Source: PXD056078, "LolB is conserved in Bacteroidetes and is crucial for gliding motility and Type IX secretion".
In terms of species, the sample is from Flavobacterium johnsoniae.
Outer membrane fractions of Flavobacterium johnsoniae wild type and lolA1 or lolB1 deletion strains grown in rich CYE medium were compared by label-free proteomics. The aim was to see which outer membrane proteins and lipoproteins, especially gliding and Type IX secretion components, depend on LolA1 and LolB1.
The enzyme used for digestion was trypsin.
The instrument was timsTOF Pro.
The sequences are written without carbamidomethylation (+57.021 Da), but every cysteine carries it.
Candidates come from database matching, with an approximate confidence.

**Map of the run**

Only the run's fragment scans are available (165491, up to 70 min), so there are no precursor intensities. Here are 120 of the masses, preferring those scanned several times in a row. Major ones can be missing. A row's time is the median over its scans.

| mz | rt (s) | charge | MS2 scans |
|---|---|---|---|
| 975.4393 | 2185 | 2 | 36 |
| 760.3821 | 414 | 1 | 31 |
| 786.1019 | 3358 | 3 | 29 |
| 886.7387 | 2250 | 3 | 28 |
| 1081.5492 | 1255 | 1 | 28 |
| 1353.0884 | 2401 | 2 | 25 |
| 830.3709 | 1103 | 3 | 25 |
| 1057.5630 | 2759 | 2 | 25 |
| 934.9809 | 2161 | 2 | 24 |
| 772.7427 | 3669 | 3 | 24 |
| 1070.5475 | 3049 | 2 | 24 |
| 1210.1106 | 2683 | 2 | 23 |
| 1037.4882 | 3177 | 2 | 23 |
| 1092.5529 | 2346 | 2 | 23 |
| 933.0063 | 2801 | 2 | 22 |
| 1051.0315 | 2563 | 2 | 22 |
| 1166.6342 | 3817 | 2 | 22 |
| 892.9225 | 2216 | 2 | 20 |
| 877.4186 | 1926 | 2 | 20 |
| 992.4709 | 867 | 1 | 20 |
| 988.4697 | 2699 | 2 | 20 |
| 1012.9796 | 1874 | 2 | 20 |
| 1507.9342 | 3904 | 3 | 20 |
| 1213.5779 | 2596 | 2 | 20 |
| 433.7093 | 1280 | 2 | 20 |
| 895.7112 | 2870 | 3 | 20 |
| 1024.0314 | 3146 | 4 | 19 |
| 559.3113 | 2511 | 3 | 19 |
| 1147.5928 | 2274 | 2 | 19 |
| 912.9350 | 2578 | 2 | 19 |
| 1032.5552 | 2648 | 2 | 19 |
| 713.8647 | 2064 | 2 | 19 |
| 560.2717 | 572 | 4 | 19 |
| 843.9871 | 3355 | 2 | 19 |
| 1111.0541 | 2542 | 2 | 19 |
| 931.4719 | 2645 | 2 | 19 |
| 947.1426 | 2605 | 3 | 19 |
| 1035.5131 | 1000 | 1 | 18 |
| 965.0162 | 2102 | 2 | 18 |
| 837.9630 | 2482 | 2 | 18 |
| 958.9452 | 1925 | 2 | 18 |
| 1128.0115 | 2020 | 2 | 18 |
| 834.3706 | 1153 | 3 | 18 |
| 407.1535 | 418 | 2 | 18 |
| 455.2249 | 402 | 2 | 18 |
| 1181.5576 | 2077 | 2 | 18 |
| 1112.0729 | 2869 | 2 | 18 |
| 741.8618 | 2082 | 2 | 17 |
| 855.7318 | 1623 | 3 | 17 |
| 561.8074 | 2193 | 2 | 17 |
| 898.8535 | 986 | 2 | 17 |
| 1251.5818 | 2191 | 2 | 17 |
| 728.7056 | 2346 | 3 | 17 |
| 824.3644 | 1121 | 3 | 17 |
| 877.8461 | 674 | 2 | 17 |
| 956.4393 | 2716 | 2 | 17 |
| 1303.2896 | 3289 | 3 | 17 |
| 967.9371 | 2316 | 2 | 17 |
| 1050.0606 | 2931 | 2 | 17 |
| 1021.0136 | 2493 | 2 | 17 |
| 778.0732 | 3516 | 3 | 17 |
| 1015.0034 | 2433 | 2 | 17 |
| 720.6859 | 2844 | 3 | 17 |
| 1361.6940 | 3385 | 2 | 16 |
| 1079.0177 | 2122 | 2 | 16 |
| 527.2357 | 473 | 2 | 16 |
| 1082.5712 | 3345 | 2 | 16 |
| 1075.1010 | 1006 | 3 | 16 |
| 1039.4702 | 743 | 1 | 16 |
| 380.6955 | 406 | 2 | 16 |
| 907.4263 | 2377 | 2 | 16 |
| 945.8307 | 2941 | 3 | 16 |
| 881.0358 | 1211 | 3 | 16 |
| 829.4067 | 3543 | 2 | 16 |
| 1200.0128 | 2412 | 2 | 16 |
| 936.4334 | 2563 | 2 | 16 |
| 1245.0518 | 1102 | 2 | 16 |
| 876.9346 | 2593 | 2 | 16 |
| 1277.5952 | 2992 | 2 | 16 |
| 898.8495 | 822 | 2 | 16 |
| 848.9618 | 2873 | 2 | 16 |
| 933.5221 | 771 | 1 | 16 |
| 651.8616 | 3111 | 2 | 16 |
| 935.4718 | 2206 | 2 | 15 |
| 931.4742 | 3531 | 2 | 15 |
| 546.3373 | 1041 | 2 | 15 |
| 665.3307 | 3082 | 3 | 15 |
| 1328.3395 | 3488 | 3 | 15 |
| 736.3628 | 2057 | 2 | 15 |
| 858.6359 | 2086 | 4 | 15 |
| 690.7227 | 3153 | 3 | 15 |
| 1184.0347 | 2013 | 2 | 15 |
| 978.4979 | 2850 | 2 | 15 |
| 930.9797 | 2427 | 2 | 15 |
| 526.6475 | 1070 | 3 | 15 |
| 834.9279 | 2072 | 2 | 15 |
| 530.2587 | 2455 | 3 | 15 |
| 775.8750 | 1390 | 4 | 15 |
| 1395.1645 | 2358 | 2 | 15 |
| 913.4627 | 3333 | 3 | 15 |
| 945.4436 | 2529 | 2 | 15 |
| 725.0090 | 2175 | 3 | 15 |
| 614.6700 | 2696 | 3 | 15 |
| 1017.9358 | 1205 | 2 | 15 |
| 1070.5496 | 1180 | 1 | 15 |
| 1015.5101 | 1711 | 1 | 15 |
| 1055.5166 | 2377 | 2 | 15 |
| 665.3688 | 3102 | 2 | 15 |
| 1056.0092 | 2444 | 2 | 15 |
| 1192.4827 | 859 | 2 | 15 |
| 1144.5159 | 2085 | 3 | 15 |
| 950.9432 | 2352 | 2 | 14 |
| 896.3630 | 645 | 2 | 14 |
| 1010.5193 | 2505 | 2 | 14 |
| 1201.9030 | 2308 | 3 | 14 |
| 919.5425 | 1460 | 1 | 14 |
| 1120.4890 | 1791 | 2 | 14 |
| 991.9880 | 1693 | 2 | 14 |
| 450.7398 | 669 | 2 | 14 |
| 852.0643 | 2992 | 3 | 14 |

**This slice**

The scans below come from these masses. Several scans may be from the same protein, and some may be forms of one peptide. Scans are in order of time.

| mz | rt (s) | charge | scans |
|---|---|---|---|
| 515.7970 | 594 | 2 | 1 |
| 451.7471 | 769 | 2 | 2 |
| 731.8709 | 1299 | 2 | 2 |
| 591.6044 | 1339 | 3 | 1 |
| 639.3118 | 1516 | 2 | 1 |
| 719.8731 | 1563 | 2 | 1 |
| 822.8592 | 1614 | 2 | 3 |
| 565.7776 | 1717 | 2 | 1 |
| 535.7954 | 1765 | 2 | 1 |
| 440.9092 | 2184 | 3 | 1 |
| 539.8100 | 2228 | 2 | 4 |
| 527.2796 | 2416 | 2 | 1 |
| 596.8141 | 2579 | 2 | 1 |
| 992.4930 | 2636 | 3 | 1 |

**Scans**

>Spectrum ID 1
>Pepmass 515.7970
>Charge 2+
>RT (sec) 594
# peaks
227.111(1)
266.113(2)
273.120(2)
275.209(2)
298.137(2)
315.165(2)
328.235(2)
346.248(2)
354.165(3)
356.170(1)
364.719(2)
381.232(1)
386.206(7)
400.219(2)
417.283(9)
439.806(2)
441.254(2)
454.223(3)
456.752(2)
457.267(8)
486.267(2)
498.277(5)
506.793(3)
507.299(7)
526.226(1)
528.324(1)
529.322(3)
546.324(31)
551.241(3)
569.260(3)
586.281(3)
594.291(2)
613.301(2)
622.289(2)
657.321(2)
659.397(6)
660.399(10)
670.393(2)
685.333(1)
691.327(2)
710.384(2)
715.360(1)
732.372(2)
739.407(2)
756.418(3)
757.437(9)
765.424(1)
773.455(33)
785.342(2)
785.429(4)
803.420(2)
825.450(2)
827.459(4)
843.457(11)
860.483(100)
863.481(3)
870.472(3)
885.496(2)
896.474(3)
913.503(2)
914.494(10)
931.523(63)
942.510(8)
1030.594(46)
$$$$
What each peak is: 275.21 -> y2 | 346.25 -> y3 | 417.28 -> y4 | 546.32 -> y5 | 773.46 -> y7 | 860.48 -> y8 | 931.52 -> y9 | 328.24 -> y3-H2O | 528.32 -> y5-H2O | 756.42 -> y7-NH3 | 843.46 -> y8-NH3 | 913.50 -> y9-H2O | 914.49 -> y9-NH3 | 457.27 -> y9-H2O^2 | 506.79 -> parent-H2O^2 | 1030.59 -> parent | 273.12 -> int. ASN | 315.17 -> int. SNL | 386.21 -> int. ASNL | 400.22 -> int. EAAK
Putative peptide: VASNLEAAKK, probability 99%

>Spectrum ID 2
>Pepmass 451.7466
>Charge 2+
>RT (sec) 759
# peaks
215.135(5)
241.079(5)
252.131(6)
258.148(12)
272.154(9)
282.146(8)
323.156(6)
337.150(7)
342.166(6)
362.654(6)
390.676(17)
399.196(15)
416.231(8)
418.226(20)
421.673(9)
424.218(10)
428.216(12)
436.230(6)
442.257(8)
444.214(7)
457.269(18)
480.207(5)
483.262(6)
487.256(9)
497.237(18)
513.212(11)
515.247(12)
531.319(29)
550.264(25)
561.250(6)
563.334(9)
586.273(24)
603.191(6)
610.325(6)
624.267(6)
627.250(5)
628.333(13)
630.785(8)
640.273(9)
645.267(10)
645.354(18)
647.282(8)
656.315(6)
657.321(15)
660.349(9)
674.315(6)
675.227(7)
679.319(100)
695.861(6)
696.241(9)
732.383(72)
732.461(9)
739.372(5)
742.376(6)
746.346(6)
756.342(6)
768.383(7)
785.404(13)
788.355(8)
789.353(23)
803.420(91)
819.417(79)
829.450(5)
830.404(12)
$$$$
Relative to scan 1, this peptide measures about 128.10 Da lighter. Shifted by that mass: scan 1's y5 to 418.23 (y4 here), y7 to 645.35 (y6 here), y8 to 732.38 (y7 here), y9 to 803.42 (y8 here).
What each peak is: 418.23 -> y4 | 531.32 -> y5 | 645.35 -> y6 | 732.38 -> y7 | 803.42 -> y8 | 258.15 -> b3 | 272.15 -> y3-NH3 | 628.33 -> y6-NH3 | 785.40 -> y8-H2O
Putative peptide: VASNLEAAK, probability 90%

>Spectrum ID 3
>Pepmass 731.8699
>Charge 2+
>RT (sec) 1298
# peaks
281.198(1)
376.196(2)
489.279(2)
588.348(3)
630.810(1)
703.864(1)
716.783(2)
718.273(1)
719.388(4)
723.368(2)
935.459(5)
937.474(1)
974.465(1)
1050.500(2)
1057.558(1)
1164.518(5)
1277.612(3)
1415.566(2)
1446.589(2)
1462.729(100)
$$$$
What each peak is: 376.20 -> y3 | 489.28 -> y4 | 588.35 -> y5 | 719.39 -> y6 | 935.46 -> y8 | 1050.50 -> y9 | 1164.52 -> y10 | 1277.61 -> y11 | 974.47 -> b9 | 630.81 -> y11-NH3^2 | 281.20 -> b3-H2O | 723.37 -> parent-NH3^2 | 1462.73 -> parent
Putative peptide: GKINDSEMVLSNR, probability 99%

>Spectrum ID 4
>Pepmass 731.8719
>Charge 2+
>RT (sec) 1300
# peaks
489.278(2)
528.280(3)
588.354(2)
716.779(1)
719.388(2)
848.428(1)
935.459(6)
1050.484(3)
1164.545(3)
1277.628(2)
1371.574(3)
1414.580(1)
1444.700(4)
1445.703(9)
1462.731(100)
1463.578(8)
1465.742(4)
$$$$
The same precursor as scan 3 and at about the same time. Recurring here: that scan's y4, y5, y6, y8, y9 and y11.
What each peak is: 489.28 -> y4 | 588.35 -> y5 | 719.39 -> y6 | 848.43 -> y7 | 935.46 -> y8 | 1050.48 -> y9 | 1164.55 -> y10 | 1277.63 -> y11 | 528.28 -> b5 | 1462.73 -> parent
Putative peptide: GKINDSEMVLSNR, probability 99%

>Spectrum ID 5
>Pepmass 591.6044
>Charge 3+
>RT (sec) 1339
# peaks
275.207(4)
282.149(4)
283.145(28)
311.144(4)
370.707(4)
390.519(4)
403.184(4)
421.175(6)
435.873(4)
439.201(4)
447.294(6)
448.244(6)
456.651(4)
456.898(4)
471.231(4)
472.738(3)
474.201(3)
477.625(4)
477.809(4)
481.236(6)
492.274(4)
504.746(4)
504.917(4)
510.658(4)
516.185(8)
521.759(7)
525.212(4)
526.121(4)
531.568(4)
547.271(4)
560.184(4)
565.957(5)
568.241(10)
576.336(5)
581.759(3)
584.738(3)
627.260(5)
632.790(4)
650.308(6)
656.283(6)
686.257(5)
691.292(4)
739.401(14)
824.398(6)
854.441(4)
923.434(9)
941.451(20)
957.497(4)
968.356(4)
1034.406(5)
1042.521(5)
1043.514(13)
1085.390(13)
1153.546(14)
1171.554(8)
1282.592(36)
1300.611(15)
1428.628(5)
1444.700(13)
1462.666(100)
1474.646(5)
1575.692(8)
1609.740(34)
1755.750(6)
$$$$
What each peak is: 275.21 -> y2 | 447.29 -> y4 | 576.34 -> y5 | 739.40 -> y6 | 854.44 -> y7 | 941.45 -> y8 | 471.23 -> y8^2 | 1042.52 -> y9 | 521.76 -> y9^2 | 1171.55 -> y10 | 650.31 -> y11^2 | 1462.67 -> y12 | 1609.74 -> y13 | 311.14 -> b2 | 474.20 -> b3 | 1034.41 -> b8 | 923.43 -> y8-H2O | 1153.55 -> y10-H2O | 1282.59 -> y11-NH3 | 283.15 -> a2 | 421.18 -> int. YQE | 439.20 -> int. FYQ | 568.24 -> int. FYQE
Putative peptide: YFYQETSDYETAKK, probability 99%

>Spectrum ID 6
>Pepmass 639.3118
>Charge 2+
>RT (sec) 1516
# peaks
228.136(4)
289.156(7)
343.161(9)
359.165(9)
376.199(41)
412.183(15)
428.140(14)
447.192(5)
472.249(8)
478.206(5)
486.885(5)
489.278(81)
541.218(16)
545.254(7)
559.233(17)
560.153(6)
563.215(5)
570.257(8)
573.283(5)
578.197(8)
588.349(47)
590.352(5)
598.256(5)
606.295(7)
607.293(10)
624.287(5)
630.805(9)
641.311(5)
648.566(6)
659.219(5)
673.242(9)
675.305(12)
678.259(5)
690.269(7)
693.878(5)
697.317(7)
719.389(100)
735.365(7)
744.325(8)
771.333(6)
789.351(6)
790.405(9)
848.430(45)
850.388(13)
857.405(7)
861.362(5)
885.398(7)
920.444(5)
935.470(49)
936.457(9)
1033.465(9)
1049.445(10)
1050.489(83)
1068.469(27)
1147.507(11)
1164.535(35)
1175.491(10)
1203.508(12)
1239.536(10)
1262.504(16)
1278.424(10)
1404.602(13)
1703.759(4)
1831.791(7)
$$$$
Relative to scan 3, the neutral mass is about 185.12 Da lighter. The peaks in common include that scan's y3, y4, y5, y6, y8, y9 and y10. Moved by the same mass: scan 3's b9 to 789.35 (b7 here).
What each peak is: 376.20 -> y3 | 489.28 -> y4 | 588.35 -> y5 | 719.39 -> y6 | 848.43 -> y7 | 935.47 -> y8 | 1050.49 -> y9 | 1164.54 -> y10 | 228.14 -> b2 | 343.16 -> b3 | 559.23 -> b5 | 690.27 -> b6 | 789.35 -> b7 | 359.17 -> y3-NH3 | 472.25 -> y4-NH3 | 1033.47 -> y9-NH3 | 1147.51 -> y10-NH3 | 412.18 -> b4-H2O | 541.22 -> b5-H2O | 673.24 -> b6-NH3 | 771.33 -> b7-H2O | 885.40 -> b8-NH3 | 630.81 -> parent-NH3^2 | 447.19 -> int. SEMV
Putative peptide: INDSEMVLSNR, probability 99%

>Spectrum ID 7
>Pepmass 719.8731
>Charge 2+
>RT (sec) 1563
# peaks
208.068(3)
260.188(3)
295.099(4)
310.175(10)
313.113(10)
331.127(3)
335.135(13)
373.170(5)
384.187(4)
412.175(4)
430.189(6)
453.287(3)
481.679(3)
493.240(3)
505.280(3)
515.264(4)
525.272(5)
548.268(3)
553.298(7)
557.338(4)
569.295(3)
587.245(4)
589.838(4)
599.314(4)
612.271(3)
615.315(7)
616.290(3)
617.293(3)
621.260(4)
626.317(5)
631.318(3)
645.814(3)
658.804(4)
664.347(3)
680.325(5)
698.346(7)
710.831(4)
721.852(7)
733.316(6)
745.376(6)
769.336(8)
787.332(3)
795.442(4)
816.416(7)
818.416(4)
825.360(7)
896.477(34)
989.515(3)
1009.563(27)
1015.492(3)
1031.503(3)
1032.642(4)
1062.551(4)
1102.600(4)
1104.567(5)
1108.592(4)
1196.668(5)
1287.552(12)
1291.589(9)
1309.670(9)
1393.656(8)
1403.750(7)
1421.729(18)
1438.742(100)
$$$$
What each peak is: 310.18 -> y2 | 553.30 -> y4 | 896.48 -> y7 | 1009.56 -> y8 | 505.28 -> y8^2 | 331.13 -> b3 | 430.19 -> b4 | 313.11 -> b3-H2O | 412.18 -> b4-H2O | 525.27 -> b5-H2O | 626.32 -> b6-H2O | 1438.74 -> parent | 373.17 -> int. EKD
Putative peptide: ENSVITLEKDYK, probability 90%

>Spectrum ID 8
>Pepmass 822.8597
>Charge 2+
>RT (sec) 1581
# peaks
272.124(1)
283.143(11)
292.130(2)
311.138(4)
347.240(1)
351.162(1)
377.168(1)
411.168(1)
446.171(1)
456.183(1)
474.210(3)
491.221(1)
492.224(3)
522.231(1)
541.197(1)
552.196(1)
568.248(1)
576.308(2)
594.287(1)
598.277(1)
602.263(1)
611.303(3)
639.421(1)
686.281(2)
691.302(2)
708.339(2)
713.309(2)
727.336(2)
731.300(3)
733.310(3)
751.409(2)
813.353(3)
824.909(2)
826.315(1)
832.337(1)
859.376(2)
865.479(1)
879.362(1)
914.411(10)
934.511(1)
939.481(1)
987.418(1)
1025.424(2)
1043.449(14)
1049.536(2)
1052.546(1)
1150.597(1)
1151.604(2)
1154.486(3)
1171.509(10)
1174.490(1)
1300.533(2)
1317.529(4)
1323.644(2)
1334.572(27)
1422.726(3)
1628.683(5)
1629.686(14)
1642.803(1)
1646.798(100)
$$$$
Against scan 5, the neutral mass is about 128.09 Da lighter. The peaks in common include scan 5's b2 and b3. Moved by the same mass: scan 5's y6 to 611.30 (y5 here), y8 to 813.35 (y7 here), y10 to 1043.45 (y9 here), y12 to 1334.57 (y11 here).
What each peak is: 611.30 -> y5 | 813.35 -> y7 | 914.41 -> y8 | 1043.45 -> y9 | 522.23 -> y9^2 | 1171.51 -> y10 | 1334.57 -> y11 | 311.14 -> b2 | 474.21 -> b3 | 602.26 -> b4 | 731.30 -> b5 | 832.34 -> b6 | 594.29 -> y5-NH3 | 1025.42 -> y9-H2O | 1154.49 -> y10-NH3 | 1317.53 -> y11-NH3 | 456.18 -> b3-H2O | 283.14 -> a2
Putative peptide: YFYQETSDYETAK, probability 99%

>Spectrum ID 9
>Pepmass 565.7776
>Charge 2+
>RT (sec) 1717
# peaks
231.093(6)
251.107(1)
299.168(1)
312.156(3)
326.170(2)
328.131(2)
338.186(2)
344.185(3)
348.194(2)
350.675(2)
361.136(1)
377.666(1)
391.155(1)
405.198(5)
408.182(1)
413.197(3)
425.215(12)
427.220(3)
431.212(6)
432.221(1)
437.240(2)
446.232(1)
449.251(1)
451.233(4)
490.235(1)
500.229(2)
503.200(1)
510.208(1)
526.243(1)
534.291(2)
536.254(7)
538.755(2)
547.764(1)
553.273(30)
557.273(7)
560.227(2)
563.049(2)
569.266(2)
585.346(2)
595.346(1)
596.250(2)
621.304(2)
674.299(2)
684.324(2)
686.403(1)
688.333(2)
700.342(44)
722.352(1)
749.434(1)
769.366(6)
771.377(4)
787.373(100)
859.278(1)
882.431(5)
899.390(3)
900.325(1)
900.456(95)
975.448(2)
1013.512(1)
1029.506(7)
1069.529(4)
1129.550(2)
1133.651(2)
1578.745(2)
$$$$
What each peak is: 338.19 -> y2 | 425.22 -> y3 | 553.27 -> y4 | 700.34 -> y5 | 350.68 -> y5^2 | 787.37 -> y6 | 900.46 -> y7 | 1029.51 -> y8 | 231.09 -> b2 | 344.19 -> b3 | 431.21 -> b4 | 408.18 -> y3-NH3 | 536.25 -> y4-NH3 | 769.37 -> y6-H2O | 326.17 -> b3-H2O | 413.20 -> b4-H2O | 688.33 -> b6-H2O | 557.27 -> parent-NH3^2 | 348.19 -> int. LSF
Putative peptide: TELSFQSYR, probability 99%

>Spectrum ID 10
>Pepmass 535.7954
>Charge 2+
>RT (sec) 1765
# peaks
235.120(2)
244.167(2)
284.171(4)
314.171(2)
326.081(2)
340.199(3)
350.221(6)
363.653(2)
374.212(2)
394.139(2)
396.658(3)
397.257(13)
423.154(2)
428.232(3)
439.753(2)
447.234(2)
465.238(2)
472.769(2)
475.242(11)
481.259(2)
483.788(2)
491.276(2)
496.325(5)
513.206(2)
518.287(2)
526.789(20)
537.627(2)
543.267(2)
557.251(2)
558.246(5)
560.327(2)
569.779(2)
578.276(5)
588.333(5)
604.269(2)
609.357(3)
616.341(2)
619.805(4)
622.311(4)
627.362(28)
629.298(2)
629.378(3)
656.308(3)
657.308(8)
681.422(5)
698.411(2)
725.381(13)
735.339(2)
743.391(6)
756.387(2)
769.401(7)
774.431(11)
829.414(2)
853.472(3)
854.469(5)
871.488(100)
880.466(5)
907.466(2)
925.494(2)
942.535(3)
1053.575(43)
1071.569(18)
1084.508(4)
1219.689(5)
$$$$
What each peak is: 284.17 -> y2 | 397.26 -> y3 | 496.33 -> y4 | 627.36 -> y5 | 774.43 -> y6 | 871.49 -> y7 | 942.54 -> y8 | 854.47 -> y7-NH3 | 925.49 -> y8-NH3 | 557.25 -> b5-H2O | 558.25 -> b5-NH3 | 657.31 -> b6-NH3 | 769.40 -> b7-H2O | 907.47 -> b8-NH3 | 526.79 -> parent-H2O^2 | 350.22 -> int. VLH | 481.26 -> int. MVLH | 725.38 -> int. PFMVLH
Putative peptide: QAPFMVLHK, probability 99%

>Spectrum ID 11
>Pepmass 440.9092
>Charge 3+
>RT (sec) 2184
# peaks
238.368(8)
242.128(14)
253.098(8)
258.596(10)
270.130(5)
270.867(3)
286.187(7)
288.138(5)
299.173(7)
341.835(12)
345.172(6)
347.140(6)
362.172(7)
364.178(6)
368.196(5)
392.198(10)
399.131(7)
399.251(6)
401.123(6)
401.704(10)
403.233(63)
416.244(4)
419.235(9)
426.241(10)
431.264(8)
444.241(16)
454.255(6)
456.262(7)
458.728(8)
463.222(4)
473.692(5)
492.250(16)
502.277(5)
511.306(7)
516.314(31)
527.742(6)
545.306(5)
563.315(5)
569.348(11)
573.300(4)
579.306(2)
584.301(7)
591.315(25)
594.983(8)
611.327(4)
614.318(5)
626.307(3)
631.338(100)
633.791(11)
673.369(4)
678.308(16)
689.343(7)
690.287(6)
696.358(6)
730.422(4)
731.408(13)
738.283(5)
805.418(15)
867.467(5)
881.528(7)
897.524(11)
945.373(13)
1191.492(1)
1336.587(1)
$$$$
What each peak is: 403.23 -> y3 | 516.31 -> y4 | 631.34 -> y5 | 730.42 -> y6 | 345.17 -> b3 | 444.24 -> b4 | 591.32 -> b5 | 805.42 -> b7 | 614.32 -> y5-NH3 | 426.24 -> b4-H2O | 573.30 -> b5-H2O | 673.37 -> b6-NH3 | 362.17 -> int. DVF | 463.22 -> int. TDVF
Putative peptide: KTDVFVDLVER, probability 99%

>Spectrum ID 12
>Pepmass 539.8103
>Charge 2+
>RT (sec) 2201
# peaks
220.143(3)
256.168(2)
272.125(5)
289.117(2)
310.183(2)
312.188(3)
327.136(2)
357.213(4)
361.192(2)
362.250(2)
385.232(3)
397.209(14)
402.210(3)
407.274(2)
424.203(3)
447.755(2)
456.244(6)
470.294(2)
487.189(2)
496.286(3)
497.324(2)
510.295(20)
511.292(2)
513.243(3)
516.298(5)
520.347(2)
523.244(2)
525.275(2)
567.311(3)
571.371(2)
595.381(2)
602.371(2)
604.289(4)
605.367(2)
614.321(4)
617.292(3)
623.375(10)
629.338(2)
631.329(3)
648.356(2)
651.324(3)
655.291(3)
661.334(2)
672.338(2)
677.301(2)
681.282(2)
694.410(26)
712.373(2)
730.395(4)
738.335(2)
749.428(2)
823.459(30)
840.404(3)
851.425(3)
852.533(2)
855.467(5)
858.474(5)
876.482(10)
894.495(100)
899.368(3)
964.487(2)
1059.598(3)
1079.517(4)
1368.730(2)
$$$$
What each peak is: 397.21 -> y3 | 510.30 -> y4 | 623.38 -> y5 | 312.19 -> y5^2 | 694.41 -> y6 | 823.46 -> y7 | 894.50 -> y8 | 447.76 -> y8^2 | 256.17 -> b3 | 456.24 -> b5 | 605.37 -> y5-H2O | 876.48 -> y8-H2O | 272.13 -> int. AEA
Putative peptide: AIAEAILSYK, probability 99%

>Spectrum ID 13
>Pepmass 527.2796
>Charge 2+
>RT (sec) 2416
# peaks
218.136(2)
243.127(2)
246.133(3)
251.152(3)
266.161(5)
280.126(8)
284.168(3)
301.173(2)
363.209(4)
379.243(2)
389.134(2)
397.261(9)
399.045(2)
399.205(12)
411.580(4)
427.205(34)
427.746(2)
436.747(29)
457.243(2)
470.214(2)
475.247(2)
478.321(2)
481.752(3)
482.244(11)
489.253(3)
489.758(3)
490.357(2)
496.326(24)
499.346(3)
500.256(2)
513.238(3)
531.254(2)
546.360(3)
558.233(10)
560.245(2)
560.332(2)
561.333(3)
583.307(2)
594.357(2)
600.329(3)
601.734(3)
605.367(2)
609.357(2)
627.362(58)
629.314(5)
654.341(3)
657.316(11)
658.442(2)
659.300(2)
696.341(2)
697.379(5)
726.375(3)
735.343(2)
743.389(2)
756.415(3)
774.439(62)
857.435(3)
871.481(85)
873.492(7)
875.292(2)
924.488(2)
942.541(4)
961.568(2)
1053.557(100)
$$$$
Against scan 10, this peptide measures about 17.03 Da lighter. Recurring here: that scan's y2, y3, y4, y5, y6, y7 and y8.
What each peak is: 284.17 -> y2 | 397.26 -> y3 | 496.33 -> y4 | 627.36 -> y5 | 774.44 -> y6 | 871.48 -> y7 | 942.54 -> y8 | 280.13 -> b3 | 427.21 -> b4 | 558.23 -> b5 | 657.32 -> b6 | 266.16 -> y2-H2O | 399.21 -> a4 | 629.31 -> a6 | 1053.56 -> parent | 251.15 -> int. LH
Putative peptide: [Gln->pyro-Glu]-QAPFMVLHK, probability 99%

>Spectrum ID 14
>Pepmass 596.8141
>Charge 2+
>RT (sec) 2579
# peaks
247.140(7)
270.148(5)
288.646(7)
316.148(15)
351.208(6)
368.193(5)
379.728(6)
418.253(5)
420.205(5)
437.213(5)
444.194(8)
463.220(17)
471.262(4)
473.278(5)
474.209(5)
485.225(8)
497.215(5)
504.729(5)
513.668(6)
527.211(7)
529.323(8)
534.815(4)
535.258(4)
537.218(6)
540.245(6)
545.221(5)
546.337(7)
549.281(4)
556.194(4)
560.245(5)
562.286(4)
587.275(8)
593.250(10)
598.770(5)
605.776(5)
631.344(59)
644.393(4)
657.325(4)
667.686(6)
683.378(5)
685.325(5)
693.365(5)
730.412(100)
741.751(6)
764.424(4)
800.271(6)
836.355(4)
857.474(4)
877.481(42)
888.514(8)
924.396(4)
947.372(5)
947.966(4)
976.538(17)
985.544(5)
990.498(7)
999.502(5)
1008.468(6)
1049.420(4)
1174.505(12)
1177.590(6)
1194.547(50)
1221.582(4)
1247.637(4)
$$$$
Compared with scan 11, the neutral mass is about 128.09 Da lighter. The peaks in common include scan 11's y5 and y6. Moved by the same mass: scan 11's b4 to 316.15 (b3 here), b5 to 463.22 (b4 here).
What each peak is: 631.34 -> y5 | 730.41 -> y6 | 877.48 -> y7 | 976.54 -> y8 | 316.15 -> b3 | 463.22 -> b4 | 562.29 -> b5
Putative peptide: TDVFVDLVER, probability 90%

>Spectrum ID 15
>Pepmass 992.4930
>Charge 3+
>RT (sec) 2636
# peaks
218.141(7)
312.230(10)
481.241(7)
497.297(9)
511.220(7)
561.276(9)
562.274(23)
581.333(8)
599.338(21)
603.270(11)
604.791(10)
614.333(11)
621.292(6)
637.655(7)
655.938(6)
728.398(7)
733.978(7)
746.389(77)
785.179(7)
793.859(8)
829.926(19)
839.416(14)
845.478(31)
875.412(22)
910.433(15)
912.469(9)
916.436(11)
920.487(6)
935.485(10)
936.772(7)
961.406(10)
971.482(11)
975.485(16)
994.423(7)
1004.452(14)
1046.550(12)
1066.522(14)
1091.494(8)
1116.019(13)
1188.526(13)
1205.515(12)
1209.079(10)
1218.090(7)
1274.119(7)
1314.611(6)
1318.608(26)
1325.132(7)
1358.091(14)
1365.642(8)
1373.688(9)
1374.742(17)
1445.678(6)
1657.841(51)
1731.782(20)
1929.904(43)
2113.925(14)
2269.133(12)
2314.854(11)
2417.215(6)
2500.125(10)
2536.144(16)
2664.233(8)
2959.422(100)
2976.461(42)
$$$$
What each peak is: 875.41 -> y8 | 1004.45 -> y9 | 1091.49 -> y10 | 1205.52 -> y11 | 603.27 -> y11^2 | 1318.61 -> y12 | 1731.78 -> y16 | 1929.90 -> y18 | 2664.23 -> y25 | 312.23 -> b3 | 599.34 -> b6 | 845.48 -> b8 | 1046.55 -> b10 | 1373.69 -> b13 | 1657.84 -> b16 | 2113.93 -> y20-NH3 | 1209.08 -> y23-NH3^2 | 581.33 -> b6-H2O | 728.40 -> b7-H2O | 2269.13 -> b22-H2O
Putative peptide: VLVETGFVSNPTEGNILNSEEGQDDIAK, probability 90%

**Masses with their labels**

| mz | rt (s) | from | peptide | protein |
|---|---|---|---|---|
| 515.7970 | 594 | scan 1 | VASNLEAAKK | N-acetylmuramoyl-L-alanine amidase (A0A1M6XRN2) |
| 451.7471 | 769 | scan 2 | VASNLEAAK | N-acetylmuramoyl-L-alanine amidase (A0A1M6XRN2) |
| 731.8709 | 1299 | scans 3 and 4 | GKINDSEMVLSNR | DUF4266 domain-containing protein (A0A1J7BPA1) |
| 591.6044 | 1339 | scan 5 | YFYQETSDYETAKK | N-acetylmuramoyl-L-alanine amidase (A0A1M6XRN2) |
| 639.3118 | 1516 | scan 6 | INDSEMVLSNR | DUF4266 domain-containing protein (A0A1J7BPA1) |
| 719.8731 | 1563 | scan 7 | ENSVITLEKDYK | N-acetylmuramoyl-L-alanine amidase (A0A1M6XRN2) |
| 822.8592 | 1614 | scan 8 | YFYQETSDYETAK | N-acetylmuramoyl-L-alanine amidase (A0A1M6XRN2) |
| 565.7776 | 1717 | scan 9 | TELSFQSYR | DUF4266 domain-containing protein (A0A1J7BPA1) |
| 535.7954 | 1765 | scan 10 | QAPFMVLHK | N-acetylmuramoyl-L-alanine amidase (A0A1M6XRN2) |
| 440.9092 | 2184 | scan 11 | KTDVFVDLVER | N-acetylmuramoyl-L-alanine amidase (A0A1M6XRN2) |
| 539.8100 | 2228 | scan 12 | AIAEAILSYK | N-acetylmuramoyl-L-alanine amidase (A0A1M6XRN2) |
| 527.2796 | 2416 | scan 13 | [Gln->pyro-Glu]-QAPFMVLHK | N-acetylmuramoyl-L-alanine amidase (A0A1M6XRN2) |
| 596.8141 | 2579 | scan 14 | TDVFVDLVER | N-acetylmuramoyl-L-alanine amidase (A0A1M6XRN2) |
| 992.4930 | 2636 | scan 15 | VLVETGFVSNPTEGNILNSEEGQDDIAK | N-acetylmuramoyl-L-alanine amidase (A0A1M6XRN2) |

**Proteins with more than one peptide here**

- Scans 1, 2, 5, 7, 8, 10, 11, 12, 13, 14 and 15: 10 peptides of N-acetylmuramoyl-L-alanine amidase (SAMN05444388_10255, A0A1M6XRN2). These scans cover residues 79-89, 127-148, 201-209, 215-252 and 329-342 of its 373 residues.
- Scans 3, 4, 6 and 9: 3 peptides of DUF4266 domain-containing protein (BKM63_16690, A0A1J7BPA1). These scans cover residues 34-46 and 51-59 of its 77 residues.